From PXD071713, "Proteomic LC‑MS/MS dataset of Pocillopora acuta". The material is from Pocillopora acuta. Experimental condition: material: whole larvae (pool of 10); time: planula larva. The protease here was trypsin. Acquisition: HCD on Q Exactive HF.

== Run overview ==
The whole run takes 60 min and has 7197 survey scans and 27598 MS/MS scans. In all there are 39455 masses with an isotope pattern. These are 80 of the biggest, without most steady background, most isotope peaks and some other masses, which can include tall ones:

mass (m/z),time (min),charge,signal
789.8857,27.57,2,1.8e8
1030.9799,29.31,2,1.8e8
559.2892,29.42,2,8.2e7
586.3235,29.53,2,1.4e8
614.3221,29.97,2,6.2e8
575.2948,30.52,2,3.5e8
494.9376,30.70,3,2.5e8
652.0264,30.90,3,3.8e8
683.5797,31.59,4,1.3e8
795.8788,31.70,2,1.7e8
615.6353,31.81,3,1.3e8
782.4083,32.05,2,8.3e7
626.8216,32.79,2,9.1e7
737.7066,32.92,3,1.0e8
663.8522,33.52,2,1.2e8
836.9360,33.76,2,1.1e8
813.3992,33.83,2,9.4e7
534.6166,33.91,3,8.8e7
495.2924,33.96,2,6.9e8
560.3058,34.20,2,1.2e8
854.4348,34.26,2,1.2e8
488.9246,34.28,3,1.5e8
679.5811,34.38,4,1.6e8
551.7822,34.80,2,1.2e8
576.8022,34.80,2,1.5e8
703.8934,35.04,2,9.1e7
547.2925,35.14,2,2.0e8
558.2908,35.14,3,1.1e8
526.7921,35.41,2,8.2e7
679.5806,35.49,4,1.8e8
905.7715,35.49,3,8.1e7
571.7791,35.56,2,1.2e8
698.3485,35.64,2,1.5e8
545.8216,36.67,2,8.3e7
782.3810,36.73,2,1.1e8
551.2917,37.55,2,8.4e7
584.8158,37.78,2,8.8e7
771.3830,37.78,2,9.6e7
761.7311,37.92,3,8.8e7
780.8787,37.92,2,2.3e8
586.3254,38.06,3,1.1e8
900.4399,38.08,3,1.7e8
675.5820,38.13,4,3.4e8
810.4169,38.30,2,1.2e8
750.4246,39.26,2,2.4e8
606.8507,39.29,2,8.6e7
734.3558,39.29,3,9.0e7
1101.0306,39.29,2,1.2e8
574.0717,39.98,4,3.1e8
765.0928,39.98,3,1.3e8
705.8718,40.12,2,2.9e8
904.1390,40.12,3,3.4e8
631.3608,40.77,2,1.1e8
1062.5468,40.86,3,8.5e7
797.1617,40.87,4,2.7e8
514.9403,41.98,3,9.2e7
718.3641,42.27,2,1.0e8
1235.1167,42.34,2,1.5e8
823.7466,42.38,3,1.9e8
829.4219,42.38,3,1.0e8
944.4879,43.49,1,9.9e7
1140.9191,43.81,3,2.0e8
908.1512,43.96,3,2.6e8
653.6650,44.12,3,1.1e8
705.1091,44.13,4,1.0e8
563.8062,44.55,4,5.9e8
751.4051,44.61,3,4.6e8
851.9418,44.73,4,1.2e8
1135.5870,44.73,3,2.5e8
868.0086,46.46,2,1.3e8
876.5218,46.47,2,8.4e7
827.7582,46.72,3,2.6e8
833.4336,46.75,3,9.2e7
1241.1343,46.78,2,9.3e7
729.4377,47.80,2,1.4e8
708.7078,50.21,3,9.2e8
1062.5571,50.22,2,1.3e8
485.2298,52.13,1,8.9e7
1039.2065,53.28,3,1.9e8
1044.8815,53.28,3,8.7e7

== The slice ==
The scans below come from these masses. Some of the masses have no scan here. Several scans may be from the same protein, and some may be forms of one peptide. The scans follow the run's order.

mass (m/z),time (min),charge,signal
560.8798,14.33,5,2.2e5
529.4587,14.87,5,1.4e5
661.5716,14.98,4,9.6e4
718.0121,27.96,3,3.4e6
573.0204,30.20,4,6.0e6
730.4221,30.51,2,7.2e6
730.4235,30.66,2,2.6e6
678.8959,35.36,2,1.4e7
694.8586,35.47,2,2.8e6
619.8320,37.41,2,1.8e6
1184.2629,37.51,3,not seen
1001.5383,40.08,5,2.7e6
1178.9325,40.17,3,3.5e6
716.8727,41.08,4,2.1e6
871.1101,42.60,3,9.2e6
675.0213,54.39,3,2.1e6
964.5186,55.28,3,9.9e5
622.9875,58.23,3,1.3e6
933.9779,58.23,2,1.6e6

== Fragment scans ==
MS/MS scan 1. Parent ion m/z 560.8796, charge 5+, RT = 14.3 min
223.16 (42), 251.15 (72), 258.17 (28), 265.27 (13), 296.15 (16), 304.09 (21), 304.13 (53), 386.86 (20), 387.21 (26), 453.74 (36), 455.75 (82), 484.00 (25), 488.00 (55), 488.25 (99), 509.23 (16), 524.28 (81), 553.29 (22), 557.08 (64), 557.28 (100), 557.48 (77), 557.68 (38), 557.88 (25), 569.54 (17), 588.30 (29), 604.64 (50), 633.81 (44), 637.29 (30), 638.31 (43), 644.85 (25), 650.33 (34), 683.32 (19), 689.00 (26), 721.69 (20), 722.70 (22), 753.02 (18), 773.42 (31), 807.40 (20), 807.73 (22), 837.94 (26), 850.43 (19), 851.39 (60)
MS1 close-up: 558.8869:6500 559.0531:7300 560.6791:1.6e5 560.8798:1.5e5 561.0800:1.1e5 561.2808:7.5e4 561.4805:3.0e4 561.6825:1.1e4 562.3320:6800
Fragment annotation: 258.17 y4(2+) | 773.42 y6 | 455.75 y7(2+) | 524.28 y8(2+) | 588.30 y9(2+) | 644.85 y10(2+) | 837.94 y13(2+) | 604.64 y14(3+) | 650.33 y15(3+) | 721.69 y17(3+) | 807.40 y19(3+) | 850.43 y20(3+) | 251.15 b2 | 509.23 b4 | 637.29 b5 | 851.39 b7 | 683.32 b11-NH3(2+) | 223.16 a2 | 557.08 precursor-H2O(5+) | 557.28 precursor-NH3(5+) | 557.48 precursor-NH3(5+) iso1 | 557.68 precursor-NH3(5+) iso2 | 557.88 precursor-NH3(5+) iso3
Top hit: HLEEQVDHHEKEIQHHEEAIRR at M+1
Conf.: 99%
Protein: ATPase inhibitor, mitochondrial (pdam_00011776, A0A3M6U2B0, Pocillopora damicornis)

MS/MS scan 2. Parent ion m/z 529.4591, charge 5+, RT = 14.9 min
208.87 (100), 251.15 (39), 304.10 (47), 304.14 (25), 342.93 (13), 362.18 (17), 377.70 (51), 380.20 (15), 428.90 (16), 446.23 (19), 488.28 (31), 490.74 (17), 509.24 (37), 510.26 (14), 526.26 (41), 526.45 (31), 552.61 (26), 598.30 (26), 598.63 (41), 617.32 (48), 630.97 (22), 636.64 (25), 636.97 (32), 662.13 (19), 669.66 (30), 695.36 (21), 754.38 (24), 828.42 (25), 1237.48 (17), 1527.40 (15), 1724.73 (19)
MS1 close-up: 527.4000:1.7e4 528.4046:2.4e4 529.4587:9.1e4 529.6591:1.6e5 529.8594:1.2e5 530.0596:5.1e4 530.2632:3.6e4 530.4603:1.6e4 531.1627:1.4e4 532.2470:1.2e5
Fragment annotation: 488.28 y4 | 617.32 y5 | 754.38 y6 | 377.70 y6(2+) | 446.23 y7(2+) | 510.26 y8(2+) | 695.36 y11(2+) | 828.42 y13(2+) | 552.61 y13(3+) | 598.30 y14(3+) | 636.64 y15(3+) | 669.66 y16(3+) | 251.15 b2 | 509.24 b4 | 362.18 b3-H2O | 598.63 y14(3+) iso1 | 636.97 y15(3+) iso1
Top hit: HLEEQVDHHEKEIQHHEEAIR
Conf.: 99%
Protein: ATPase inhibitor, mitochondrial (pdam_00011776, A0A3M6U2B0, Pocillopora damicornis)

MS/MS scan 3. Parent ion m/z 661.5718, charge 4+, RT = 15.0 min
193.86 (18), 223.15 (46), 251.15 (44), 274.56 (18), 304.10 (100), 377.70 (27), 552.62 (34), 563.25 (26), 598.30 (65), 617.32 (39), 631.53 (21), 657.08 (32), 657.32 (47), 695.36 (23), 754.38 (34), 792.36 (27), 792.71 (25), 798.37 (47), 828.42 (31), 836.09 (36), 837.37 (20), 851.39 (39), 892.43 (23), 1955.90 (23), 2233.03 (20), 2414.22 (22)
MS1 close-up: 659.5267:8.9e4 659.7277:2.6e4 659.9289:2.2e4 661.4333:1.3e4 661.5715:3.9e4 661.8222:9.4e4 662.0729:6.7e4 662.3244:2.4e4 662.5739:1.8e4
Same neutral mass as scan 2, in a different charge state and at about the same time. Recurring here: scan 2's b2, y5, y6, y6(2+), y11(2+), y13(2+), y13(3+) and y14(3+).
Fragment annotation: 617.32 y5 | 754.38 y6 | 377.70 y6(2+) | 695.36 y11(2+) | 828.42 y13(2+) | 552.62 y13(3+) | 598.30 y14(3+) | 798.37 y19(3+) | 836.09 y20(3+) | 251.15 b2 | 851.39 b7 | 563.25 b9(2+) | 223.15 a2 | 657.08 precursor-H2O(4+) | 657.32 precursor-NH3(4+)
Top hit: HLEEQVDHHEKEIQHHEEAIR
Conf.: 90%
Protein: ATPase inhibitor, mitochondrial (pdam_00011776, A0A3M6U2B0, Pocillopora damicornis)

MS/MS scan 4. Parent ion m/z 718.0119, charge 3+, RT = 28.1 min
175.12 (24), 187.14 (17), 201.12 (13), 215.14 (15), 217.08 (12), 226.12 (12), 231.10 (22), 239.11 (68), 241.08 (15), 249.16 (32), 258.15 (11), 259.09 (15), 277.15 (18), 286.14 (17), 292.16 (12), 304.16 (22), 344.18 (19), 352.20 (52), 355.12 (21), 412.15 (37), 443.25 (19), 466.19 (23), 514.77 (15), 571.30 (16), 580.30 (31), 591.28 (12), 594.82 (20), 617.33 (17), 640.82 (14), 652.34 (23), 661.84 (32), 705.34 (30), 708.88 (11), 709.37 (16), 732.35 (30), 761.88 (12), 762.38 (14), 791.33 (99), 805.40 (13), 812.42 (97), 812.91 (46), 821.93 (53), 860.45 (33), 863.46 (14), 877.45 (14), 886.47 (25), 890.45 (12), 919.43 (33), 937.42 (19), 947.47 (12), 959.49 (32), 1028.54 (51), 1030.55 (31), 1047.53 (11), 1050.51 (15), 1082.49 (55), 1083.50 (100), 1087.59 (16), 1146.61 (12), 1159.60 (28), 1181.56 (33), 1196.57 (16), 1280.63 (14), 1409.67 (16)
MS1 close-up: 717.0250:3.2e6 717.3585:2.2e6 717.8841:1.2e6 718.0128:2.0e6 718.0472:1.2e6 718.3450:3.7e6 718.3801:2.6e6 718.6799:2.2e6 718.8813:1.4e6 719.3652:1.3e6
Fragment annotation: 175.12 y1 | 791.33 y6 | 919.43 y7 | 1082.49 y8 | 1181.56 y9 | 591.28 y9(2+) | 1280.63 y10 | 640.82 y10(2+) | 1409.67 y11 | 705.34 y11(2+) | 761.88 y12(2+) | 890.45 y15(2+) | 947.47 y16(2+) | 259.09 b2 | 241.08 b2-H2O | 355.12 b3-H2O | 412.15 b4-H2O | 231.10 a2 | 258.15 int GVT | 344.18 int TIE | 443.25 int VTIE | 762.38 y12(2+) iso1
Top hit: EENGVTIEVVYKPEEC(cam)TR
Conf.: 99%
Protein: peptidylprolyl isomerase (pdam_00016920, A0A3M6UKZ7, Pocillopora damicornis)

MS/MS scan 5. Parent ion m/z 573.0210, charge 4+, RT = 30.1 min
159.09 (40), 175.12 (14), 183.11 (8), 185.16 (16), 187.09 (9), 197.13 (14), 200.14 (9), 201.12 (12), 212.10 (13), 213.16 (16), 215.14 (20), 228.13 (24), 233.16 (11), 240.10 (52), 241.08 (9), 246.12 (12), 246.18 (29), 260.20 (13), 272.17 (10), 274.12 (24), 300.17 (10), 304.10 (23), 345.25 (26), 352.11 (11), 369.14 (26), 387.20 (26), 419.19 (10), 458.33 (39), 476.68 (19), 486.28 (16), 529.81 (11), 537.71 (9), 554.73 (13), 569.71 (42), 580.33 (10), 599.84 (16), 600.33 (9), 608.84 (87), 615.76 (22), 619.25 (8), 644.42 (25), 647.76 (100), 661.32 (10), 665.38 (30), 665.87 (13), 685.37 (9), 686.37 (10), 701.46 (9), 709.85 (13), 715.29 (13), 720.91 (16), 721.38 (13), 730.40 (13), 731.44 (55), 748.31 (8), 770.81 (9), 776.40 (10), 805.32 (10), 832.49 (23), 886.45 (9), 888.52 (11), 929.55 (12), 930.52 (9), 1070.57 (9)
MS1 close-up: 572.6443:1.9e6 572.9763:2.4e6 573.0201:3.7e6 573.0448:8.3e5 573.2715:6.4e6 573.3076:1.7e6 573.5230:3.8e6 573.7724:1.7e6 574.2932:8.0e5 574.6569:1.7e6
Fragment annotation: 246.18 y2 | 345.25 y3 | 458.33 y4 | 644.42 y5 | 731.44 y6 | 832.49 y7 | 228.13 b3 | 554.73 b11(2+) | 647.76 b13(2+) | 770.81 b15-H2O(2+) | 200.14 a3 | 387.20 int SWI | 159.09 imm W
Top hit: GVAASHDHEGM(ox)ADYTSWIVVK
Conf.: 40%

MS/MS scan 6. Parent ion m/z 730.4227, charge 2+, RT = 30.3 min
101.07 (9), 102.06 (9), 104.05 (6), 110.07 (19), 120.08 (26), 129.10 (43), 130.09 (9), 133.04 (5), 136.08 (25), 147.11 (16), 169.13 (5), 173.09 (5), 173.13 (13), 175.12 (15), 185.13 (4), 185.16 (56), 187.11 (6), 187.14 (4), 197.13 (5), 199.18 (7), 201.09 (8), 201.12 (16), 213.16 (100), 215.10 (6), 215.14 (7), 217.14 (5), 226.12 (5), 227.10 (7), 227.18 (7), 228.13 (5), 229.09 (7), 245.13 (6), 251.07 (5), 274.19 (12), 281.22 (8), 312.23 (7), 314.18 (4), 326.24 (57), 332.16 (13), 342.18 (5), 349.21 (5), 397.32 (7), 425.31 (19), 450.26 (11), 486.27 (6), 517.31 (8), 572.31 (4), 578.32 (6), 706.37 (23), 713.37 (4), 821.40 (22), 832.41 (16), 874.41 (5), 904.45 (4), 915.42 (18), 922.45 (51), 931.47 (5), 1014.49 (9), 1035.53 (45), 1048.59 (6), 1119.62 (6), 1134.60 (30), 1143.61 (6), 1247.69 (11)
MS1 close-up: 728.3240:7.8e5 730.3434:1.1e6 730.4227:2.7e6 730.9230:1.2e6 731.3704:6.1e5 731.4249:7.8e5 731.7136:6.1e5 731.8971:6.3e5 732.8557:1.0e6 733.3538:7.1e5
Fragment annotation: 147.11 y1 | 349.21 y3 | 450.26 y4 | 578.32 y5 | 706.37 y7 | 821.40 y8 | 922.45 y9 | 1035.53 y10 | 1134.60 y11 | 1247.69 y12 | 213.16 b2 | 326.24 b3 | 425.31 b4 | 129.10 y1-H2O | 130.09 y1-NH3 | 185.16 a2 | 397.32 a4 | 187.14 int IT-CO | 197.13 int IT-H2O | 199.18 int LI-CO | 215.14 int IT | 227.18 int LI | 101.07 imm Q
Top hit: VLIVITDGAQTTTK
Conf.: 99%
Protein: Uncharacterized protein (pdam_00011689, A0A3M6URF6, Pocillopora damicornis)

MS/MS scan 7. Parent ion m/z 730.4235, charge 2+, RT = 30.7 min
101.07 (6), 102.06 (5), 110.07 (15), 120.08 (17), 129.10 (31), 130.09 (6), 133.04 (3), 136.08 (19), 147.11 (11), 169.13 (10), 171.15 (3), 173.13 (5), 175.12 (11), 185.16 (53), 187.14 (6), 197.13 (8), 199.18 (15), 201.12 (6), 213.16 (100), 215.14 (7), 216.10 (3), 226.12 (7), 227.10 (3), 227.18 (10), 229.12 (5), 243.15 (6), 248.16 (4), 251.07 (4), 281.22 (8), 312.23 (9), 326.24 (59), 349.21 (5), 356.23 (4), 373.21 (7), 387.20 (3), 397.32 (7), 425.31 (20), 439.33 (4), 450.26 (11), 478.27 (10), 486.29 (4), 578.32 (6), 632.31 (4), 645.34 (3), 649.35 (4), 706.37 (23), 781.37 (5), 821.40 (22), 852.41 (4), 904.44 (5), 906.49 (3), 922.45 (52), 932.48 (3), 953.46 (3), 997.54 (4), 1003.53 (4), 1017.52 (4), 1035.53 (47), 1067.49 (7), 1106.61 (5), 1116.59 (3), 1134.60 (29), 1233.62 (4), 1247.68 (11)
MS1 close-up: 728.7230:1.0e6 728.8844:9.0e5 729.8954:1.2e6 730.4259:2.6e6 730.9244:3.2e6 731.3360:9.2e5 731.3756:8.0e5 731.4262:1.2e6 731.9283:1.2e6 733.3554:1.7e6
The same precursor as scan 6 and at about the same time. Recurring here: that scan's y4, y5, y7, y8, y9, y10, y11 and y12.
Fragment annotation: 147.11 y1 | 248.16 y2 | 349.21 y3 | 450.26 y4 | 578.32 y5 | 649.35 y6 | 706.37 y7 | 821.40 y8 | 922.45 y9 | 1035.53 y10 | 1134.60 y11 | 1247.68 y12 | 213.16 b2 | 326.24 b3 | 425.31 b4 | 129.10 y1-H2O | 130.09 y1-NH3 | 904.44 y9-H2O | 1017.52 y10-H2O | 1116.59 y11-H2O | 185.16 a2 | 397.32 a4 | 187.14 int IT-CO | 197.13 int IT-H2O | 199.18 int LI-CO | 215.14 int IT | 227.18 int LI | 439.33 int LIVI | 101.07 imm Q
Top hit: VLIVITDGAQTTTK
Conf.: 99%
Protein: Uncharacterized protein (pdam_00011689, A0A3M6URF6, Pocillopora damicornis)

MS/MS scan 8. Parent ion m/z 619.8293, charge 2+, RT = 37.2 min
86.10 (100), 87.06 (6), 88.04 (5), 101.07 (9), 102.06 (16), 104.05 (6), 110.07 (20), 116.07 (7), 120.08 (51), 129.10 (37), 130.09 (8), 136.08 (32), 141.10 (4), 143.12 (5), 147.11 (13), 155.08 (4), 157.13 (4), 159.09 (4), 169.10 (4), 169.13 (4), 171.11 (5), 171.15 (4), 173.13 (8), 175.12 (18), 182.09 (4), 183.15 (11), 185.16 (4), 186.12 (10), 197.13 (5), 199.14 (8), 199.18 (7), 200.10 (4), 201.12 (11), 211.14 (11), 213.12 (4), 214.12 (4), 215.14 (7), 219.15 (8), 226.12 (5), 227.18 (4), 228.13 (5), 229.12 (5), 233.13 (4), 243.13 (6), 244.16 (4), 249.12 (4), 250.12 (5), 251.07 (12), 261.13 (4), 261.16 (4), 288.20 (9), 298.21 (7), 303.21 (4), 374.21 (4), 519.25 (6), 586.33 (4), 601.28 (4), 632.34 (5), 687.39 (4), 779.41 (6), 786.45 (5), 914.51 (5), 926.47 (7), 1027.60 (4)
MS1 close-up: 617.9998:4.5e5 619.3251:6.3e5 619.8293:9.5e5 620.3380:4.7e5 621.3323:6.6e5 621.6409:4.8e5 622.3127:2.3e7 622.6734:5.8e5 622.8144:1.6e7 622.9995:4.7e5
Fragment annotation: 175.12 y1 | 519.25 y5 | 632.34 y6 | 779.41 y7 | 926.47 y8 | 200.10 b2 | 182.09 b2-H2O | 101.07 a1 | 86.10 imm L/I | 88.04 imm D | 120.08 imm F
Top hit: QAIFFIGDATR
Conf.: 99%
Protein: SMC hinge domain-containing protein (pdam_00002687, A0A3M6U3E0, Pocillopora damicornis)

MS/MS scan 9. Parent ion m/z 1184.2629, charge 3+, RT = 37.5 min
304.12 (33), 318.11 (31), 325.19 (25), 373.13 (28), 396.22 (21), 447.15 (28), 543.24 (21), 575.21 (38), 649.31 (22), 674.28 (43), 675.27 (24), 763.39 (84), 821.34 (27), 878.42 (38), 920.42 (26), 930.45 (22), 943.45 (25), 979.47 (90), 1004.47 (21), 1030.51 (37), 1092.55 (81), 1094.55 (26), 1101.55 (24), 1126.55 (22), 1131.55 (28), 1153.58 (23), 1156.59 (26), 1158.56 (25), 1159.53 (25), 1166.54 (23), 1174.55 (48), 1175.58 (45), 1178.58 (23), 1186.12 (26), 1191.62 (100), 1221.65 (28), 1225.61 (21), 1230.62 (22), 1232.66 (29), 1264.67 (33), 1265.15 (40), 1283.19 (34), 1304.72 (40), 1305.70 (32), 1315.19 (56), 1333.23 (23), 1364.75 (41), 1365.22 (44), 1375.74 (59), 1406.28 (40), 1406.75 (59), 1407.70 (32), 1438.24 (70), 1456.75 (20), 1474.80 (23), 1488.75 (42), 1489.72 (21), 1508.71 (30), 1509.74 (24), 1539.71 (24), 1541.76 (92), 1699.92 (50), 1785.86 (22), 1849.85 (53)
Fragment annotation: 763.39 y7 | 878.42 y8 | 979.47 y9 | 1092.55 y10 | 1191.62 y11 | 1304.72 y12 | 1375.74 y13 | 1474.80 y14 | 1699.92 y16 | 1264.67 y24(2+) | 1315.19 y25(2+) | 1438.24 y27(2+) | 318.11 b3 | 447.15 b4 | 575.21 b5 | 674.28 b6 | 821.34 b7 | 920.42 b8 | 1539.71 b14 | 1849.85 b17 | 1232.66 y24-CH4SO(2+) | 1785.86 b17-CH4SO | 1541.76 b29-NH3(2+) | 325.19 int VPQ | 373.13 int DEQ | 396.22 int PQVA
Top hit: MADEQVFVTSAGM(ox)RPNVPQVAIVITDGQQTTTK at M+2
Conf.: 85%
Other possibilities: MADEQVFVTSAGM(ox)RPN(deam)VPQVAIVITDGQQTTTK at M+1, 5%
A deamidated peptide is hard to tell from a heavier isotope of the unmodified one.
Protein: Uncharacterized protein (pdam_00011689, A0A3M6URF6, Pocillopora damicornis)

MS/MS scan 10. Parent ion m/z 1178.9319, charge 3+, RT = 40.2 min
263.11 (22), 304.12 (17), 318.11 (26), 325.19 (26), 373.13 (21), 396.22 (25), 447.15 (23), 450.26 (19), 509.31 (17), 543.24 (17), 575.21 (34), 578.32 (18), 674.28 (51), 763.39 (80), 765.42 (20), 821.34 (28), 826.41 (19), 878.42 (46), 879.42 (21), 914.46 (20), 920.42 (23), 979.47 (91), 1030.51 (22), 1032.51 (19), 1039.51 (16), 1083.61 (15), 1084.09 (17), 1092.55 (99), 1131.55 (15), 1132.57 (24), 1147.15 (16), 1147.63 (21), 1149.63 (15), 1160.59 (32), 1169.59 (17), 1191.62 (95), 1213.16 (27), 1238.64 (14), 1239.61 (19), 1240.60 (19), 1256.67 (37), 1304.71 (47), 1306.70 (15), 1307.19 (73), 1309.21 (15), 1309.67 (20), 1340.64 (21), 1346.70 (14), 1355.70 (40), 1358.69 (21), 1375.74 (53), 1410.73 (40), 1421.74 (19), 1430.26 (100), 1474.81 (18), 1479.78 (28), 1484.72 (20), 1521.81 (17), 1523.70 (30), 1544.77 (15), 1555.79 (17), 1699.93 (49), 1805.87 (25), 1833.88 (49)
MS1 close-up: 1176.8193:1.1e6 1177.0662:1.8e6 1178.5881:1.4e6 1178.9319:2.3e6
Fragment annotation: 450.26 y4 | 578.32 y5 | 763.39 y7 | 878.42 y8 | 979.47 y9 | 1092.55 y10 | 1191.62 y11 | 1304.71 y12 | 1375.74 y13 | 1474.81 y14 | 1699.93 y16 | 1083.61 y20(2+) | 1213.16 y23(2+) | 1256.67 y24(2+) | 1307.19 y25(2+) | 1430.26 y27(2+) | 1479.78 y28(2+) | 318.11 b3 | 447.15 b4 | 575.21 b5 | 674.28 b6 | 821.34 b7 | 920.42 b8 | 1523.70 b14 | 1833.88 b17 | 1421.74 y27-NH3(2+) | 1805.87 a17 | 325.19 int VPQ | 373.13 int DEQ | 396.22 int PQVA | 509.31 int PQVAI
Top hit: MADEQVFVTSAGMRPNVPQVAIVITDGQQTTTK at M+2
Conf.: 99%
Protein: Uncharacterized protein (pdam_00011689, A0A3M6URF6, Pocillopora damicornis)

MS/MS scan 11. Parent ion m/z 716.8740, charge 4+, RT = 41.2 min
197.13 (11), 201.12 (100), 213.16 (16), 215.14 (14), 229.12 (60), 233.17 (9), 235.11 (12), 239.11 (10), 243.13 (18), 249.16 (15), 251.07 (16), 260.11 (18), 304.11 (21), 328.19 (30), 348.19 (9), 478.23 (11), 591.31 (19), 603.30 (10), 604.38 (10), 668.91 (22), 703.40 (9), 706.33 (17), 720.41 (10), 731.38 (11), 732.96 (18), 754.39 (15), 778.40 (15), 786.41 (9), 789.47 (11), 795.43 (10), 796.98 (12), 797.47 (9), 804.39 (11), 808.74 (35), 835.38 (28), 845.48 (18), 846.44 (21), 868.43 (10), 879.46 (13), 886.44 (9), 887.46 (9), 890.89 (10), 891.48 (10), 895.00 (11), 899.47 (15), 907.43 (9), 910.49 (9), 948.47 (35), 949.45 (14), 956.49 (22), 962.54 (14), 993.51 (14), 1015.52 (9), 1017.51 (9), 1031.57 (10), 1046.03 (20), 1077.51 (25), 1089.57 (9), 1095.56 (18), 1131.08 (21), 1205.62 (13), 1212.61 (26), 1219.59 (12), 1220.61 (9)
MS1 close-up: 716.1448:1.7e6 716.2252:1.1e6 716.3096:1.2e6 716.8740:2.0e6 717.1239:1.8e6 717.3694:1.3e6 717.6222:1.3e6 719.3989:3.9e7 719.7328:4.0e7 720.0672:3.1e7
Fragment annotation: 478.23 y4 | 591.31 y5 | 706.33 y6 | 835.38 y7 | 948.47 y8 | 1077.51 y9 | 603.30 y10(2+) | 1017.51 y17(2+) | 1046.03 y18(2+) | 1095.56 y19(2+) | 1131.08 y20(2+) | 754.39 y20(3+) | 1212.61 y21(2+) | 808.74 y21(3+) | 846.44 y22(3+) | 879.46 y23(3+) | 229.12 b2 | 328.19 b3 | 201.12 a2 | 197.13 int LT-H2O | 213.16 int IV | 215.14 int LT | 235.11 int YA | 243.13 int EL | 348.19 int IYA
Top hit: DIVIYAVGVRPYSPEKELEDLTSDR
Conf.: 99%
Protein: Uncharacterized protein (pdam_00011689, A0A3M6URF6, Pocillopora damicornis)

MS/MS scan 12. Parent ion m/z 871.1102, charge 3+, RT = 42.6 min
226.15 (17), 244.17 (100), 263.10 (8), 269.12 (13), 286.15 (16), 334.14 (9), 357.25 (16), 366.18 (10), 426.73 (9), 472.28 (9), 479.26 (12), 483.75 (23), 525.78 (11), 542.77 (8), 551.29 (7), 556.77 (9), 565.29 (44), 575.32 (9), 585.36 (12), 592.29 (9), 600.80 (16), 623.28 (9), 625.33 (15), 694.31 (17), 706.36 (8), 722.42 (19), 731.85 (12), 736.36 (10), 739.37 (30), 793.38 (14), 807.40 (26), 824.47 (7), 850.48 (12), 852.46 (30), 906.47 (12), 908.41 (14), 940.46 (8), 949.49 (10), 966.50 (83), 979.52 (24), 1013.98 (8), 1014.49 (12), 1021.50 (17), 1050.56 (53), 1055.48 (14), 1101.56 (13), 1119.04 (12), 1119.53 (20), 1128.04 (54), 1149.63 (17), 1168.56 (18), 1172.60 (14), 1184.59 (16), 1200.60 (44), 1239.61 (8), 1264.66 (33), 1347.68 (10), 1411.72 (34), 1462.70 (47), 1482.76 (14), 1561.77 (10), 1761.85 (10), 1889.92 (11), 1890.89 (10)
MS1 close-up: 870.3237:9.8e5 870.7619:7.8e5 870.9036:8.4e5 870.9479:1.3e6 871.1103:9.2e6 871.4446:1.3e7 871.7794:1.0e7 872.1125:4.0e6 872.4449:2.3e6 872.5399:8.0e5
Fragment annotation: no assignments
Top hit: no reliable match

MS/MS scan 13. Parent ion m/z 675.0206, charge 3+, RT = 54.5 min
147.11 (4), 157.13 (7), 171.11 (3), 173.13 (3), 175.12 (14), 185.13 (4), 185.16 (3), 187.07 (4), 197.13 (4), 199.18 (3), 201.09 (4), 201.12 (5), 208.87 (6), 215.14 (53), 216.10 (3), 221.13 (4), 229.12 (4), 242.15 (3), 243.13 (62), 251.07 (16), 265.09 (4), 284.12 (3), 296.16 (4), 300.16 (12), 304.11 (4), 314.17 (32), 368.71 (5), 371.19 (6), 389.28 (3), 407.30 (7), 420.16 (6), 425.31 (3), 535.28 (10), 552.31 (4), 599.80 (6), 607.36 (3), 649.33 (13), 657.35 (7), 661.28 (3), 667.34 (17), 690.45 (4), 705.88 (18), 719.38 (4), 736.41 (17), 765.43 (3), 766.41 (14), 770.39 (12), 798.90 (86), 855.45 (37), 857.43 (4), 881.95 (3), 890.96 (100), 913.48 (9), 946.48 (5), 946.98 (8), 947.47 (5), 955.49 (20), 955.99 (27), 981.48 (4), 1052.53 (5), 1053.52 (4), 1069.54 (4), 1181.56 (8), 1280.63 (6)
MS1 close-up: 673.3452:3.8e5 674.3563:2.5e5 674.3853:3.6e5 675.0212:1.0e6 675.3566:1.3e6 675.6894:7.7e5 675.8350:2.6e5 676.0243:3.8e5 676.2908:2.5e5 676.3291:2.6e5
Fragment annotation: 175.12 y1 | 607.36 y4 | 736.41 y5 | 368.71 y5(2+) | 1069.54 y8 | 535.28 y8(2+) | 599.80 y9(2+) | 649.33 y10(2+) | 705.88 y11(2+) | 770.39 y12(2+) | 798.90 y13(2+) | 855.45 y14(2+) | 890.96 y15(2+) | 955.49 y16(2+) | 243.13 b2 | 314.17 b3 | 719.38 y5-NH3 | 981.48 y7-NH3 | 1181.56 y9-NH3 | 1280.63 y10-NH3 | 946.48 y16-H2O(2+) | 946.98 y16-NH3(2+) | 296.16 b3-H2O | 215.14 a2 | 157.13 int AL-CO | 171.11 int LG | 185.13 int AL | 187.07 int GE | 201.09 int EA | 201.12 int VE-CO | 229.12 int VE | 242.15 int ALG | 300.16 int LGE | 371.19 int EALG | 955.99 y16(2+) iso1
Top hit: LEALGEIVEAFDEIYRR
Conf.: 99%
Protein: Uncharacterized protein (pdam_00021038, A0A3M6TZA5, Pocillopora damicornis)

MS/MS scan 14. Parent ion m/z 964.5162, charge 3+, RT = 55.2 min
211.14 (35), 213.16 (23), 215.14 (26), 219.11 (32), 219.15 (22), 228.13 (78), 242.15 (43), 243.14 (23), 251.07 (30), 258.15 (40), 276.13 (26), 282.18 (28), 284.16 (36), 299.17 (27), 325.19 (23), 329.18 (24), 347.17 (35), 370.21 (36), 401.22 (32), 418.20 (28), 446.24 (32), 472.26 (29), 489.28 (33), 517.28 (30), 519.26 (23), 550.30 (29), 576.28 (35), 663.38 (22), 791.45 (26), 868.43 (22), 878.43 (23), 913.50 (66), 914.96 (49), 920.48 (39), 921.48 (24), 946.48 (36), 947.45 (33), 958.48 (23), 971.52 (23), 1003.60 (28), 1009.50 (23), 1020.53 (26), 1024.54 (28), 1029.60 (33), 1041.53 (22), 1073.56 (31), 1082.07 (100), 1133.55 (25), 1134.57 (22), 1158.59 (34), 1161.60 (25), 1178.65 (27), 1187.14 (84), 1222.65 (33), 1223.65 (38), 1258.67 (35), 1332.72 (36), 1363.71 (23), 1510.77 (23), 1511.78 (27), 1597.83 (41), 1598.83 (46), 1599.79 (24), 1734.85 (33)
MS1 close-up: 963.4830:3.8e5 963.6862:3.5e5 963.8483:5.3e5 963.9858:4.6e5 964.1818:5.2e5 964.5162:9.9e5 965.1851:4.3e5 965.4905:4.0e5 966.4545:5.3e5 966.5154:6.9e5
Fragment annotation: 550.30 y4 | 663.38 y5 | 791.45 y6 | 920.48 y7 | 1363.71 y11 | 1510.77 y12 | 1597.83 y13 | 1734.85 y14 | 1082.07 y18(2+) | 1187.14 y20(2+) | 1222.65 y21(2+) | 228.13 b3 | 446.24 b5 | 517.28 b6 | 1024.54 y17-H2O(2+) | 1073.56 y18-NH3(2+) | 1041.53 b20-NH3(2+) | 1161.60 b22-H2O(2+) | 489.28 a6 | 282.18 int APL | 370.21 int QLQ | 1598.83 y13 iso1
Top hit: GAVFAAPLPLAFHSFTTQIEQLQQFK at M+2
Conf.: 90%
Protein: SMC hinge domain-containing protein (pdam_00002687, A0A3M6U3E0, Pocillopora damicornis)

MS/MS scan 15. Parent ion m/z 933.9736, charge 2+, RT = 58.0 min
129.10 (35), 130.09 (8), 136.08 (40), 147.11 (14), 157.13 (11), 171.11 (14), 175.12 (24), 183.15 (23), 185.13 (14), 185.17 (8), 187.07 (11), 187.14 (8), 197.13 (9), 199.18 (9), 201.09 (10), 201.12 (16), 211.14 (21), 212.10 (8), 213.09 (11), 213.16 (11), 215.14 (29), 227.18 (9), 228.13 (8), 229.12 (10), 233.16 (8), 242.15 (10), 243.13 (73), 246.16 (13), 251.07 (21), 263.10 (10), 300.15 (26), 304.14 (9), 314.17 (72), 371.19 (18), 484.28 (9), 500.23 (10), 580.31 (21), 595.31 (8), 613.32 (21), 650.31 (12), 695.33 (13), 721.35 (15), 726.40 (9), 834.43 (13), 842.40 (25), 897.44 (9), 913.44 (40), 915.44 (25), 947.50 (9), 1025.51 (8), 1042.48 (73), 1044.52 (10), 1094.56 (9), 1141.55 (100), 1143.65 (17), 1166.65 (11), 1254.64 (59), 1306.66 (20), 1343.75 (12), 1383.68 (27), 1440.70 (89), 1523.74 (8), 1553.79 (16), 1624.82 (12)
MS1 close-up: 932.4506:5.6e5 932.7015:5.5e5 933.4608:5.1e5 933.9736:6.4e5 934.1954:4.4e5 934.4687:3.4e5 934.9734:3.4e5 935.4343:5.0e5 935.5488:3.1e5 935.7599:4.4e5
Relative to scan 13, the neutral mass is about 156.11 Da lighter. Recurring here: that scan's b2, b3 and y1. Moved by the same mass: scan 13's y5 to 580.31 (y4 here), y8 to 913.44 (y7 here).
Fragment annotation: 175.12 y1 | 580.31 y4 | 695.33 y5 | 842.40 y6 | 913.44 y7 | 1042.48 y8 | 1141.55 y9 | 1254.64 y10 | 1383.68 y11 | 1440.70 y12 | 1553.79 y13 | 1624.82 y14 | 243.13 b2 | 314.17 b3 | 484.28 b5 | 613.32 b6 | 726.40 b7 | 595.31 b6-H2O | 215.14 a2 | 157.13 int AL-CO | 171.11 int LG | 185.13 int AL | 185.17 int IV-CO | 187.07 int GE | 201.09 int EA | 201.12 int VE-CO | 213.16 int IV | 229.12 int VE | 242.15 int ALG | 263.10 int FD | 300.15 int LGE | 371.19 int EALG | 136.08 imm Y
Top hit: LEALGEIVEAFDEIYR
Conf.: 99%
Protein: Uncharacterized protein (pdam_00021038, A0A3M6TZA5, Pocillopora damicornis)

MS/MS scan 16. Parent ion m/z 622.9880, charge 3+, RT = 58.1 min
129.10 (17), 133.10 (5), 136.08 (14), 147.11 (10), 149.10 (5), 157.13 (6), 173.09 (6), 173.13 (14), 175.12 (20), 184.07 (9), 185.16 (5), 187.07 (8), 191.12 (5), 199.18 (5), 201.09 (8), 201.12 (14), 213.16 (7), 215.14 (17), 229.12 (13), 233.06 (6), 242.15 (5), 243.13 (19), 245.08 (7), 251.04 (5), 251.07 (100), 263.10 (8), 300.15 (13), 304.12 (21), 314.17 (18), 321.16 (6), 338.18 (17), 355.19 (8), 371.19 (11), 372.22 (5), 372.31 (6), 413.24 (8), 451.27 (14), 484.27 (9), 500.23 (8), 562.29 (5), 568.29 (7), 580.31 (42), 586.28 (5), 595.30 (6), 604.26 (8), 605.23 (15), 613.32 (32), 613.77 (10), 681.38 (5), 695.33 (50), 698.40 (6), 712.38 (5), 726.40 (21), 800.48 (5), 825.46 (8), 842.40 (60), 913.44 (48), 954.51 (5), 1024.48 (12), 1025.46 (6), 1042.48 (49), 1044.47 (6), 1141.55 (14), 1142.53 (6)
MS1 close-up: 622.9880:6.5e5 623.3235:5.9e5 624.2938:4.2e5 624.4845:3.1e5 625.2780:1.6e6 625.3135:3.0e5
Same neutral mass as scan 15, at another charge and at about the same time. Shared peaks include scan 15's b7, y1, y4, y5, y6, y7, y8 and y9.
Fragment annotation: 175.12 y1 | 338.18 y2 | 451.27 y3 | 580.31 y4 | 695.33 y5 | 842.40 y6 | 913.44 y7 | 1042.48 y8 | 1141.55 y9 | 243.13 b2 | 314.17 b3 | 484.27 b5 | 613.32 b6 | 726.40 b7 | 954.51 b9 | 321.16 y2-NH3 | 562.29 y4-H2O | 1024.48 y8-H2O | 1025.46 y8-NH3 | 595.30 b6-H2O | 215.14 a2 | 698.40 a7 | 173.09 int EA-CO | 185.16 int IV-CO | 187.07 int GE | 201.09 int EA | 201.12 int VE-CO | 213.16 int IV | 229.12 int VE | 242.15 int ALG | 245.08 int DE | 263.10 int FD | 300.15 int LGE | 371.19 int EALG | 413.24 int LGEI | 136.08 imm Y
Top hit: LEALGEIVEAFDEIYR
Conf.: 99%
Protein: Uncharacterized protein (pdam_00021038, A0A3M6TZA5, Pocillopora damicornis)

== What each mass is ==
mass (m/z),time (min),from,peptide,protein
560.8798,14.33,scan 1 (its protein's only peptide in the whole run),HLEEQVDHHEKEIQHHEEAIRR at M+1,"ATPase inhibitor, mitochondrial (A0A3M6U2B0) (rests on one peptide)"
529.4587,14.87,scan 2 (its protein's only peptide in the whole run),HLEEQVDHHEKEIQHHEEAIR,"ATPase inhibitor, mitochondrial (A0A3M6U2B0) (rests on one peptide)"
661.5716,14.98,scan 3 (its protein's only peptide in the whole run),HLEEQVDHHEKEIQHHEEAIR,"ATPase inhibitor, mitochondrial (A0A3M6U2B0) (rests on one peptide)"
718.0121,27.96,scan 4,EENGVTIEVVYKPEEC(cam)TR,peptidylprolyl isomerase (A0A3M6UKZ7)
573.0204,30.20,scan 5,GVAASHDHEGM(ox)ADYTSWIVVK (only a guess),-
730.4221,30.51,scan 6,VLIVITDGAQTTTK,Uncharacterized protein (A0A3M6URF6)
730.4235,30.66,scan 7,VLIVITDGAQTTTK,Uncharacterized protein (A0A3M6URF6)
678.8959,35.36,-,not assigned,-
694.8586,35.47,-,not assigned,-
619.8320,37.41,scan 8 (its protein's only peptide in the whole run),QAIFFIGDATR,SMC hinge domain-containing protein (A0A3M6U3E0) (rests on one peptide)
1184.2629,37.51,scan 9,MADEQVFVTSAGM(ox)RPNVPQVAIVITDGQQTTTK at M+2,Uncharacterized protein (A0A3M6URF6)
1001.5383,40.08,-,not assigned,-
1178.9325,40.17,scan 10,MADEQVFVTSAGMRPNVPQVAIVITDGQQTTTK at M+2,Uncharacterized protein (A0A3M6URF6)
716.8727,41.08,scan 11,DIVIYAVGVRPYSPEKELEDLTSDR,Uncharacterized protein (A0A3M6URF6)
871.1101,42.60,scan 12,not assigned,-
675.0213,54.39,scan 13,LEALGEIVEAFDEIYRR,Uncharacterized protein (A0A3M6TZA5)
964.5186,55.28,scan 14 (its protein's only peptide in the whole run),GAVFAAPLPLAFHSFTTQIEQLQQFK at M+2,SMC hinge domain-containing protein (A0A3M6U3E0) (rests on one peptide)
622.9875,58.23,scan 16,LEALGEIVEAFDEIYR,Uncharacterized protein (A0A3M6TZA5)
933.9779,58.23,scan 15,LEALGEIVEAFDEIYR,Uncharacterized protein (A0A3M6TZA5)

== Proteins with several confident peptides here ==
- Scans 1, 2 and 3: 2 peptides of ATPase inhibitor, mitochondrial (pdam_00011776, A0A3M6U2B0, Pocillopora damicornis). These scans cover residues 76-97 of its 117 residues.
- Scans 6, 7, 9, 10 and 11: 3 peptides of Uncharacterized protein (pdam_00011689, A0A3M6URF6, Pocillopora damicornis). These scans cover residues 7079-7103, 8133-8146 and 8588-8620 of its 9240 residues.
- Scans 8 and 14: 2 peptides of SMC hinge domain-containing protein (pdam_00002687, A0A3M6U3E0, Pocillopora damicornis). These scans cover residues 226-236 and 1726-1751 of its 1884 residues.
- Scans 13, 15 and 16: 2 peptides of Uncharacterized protein (pdam_00021038, A0A3M6TZA5, Pocillopora damicornis). These scans cover residues 482-498 of its 517 residues.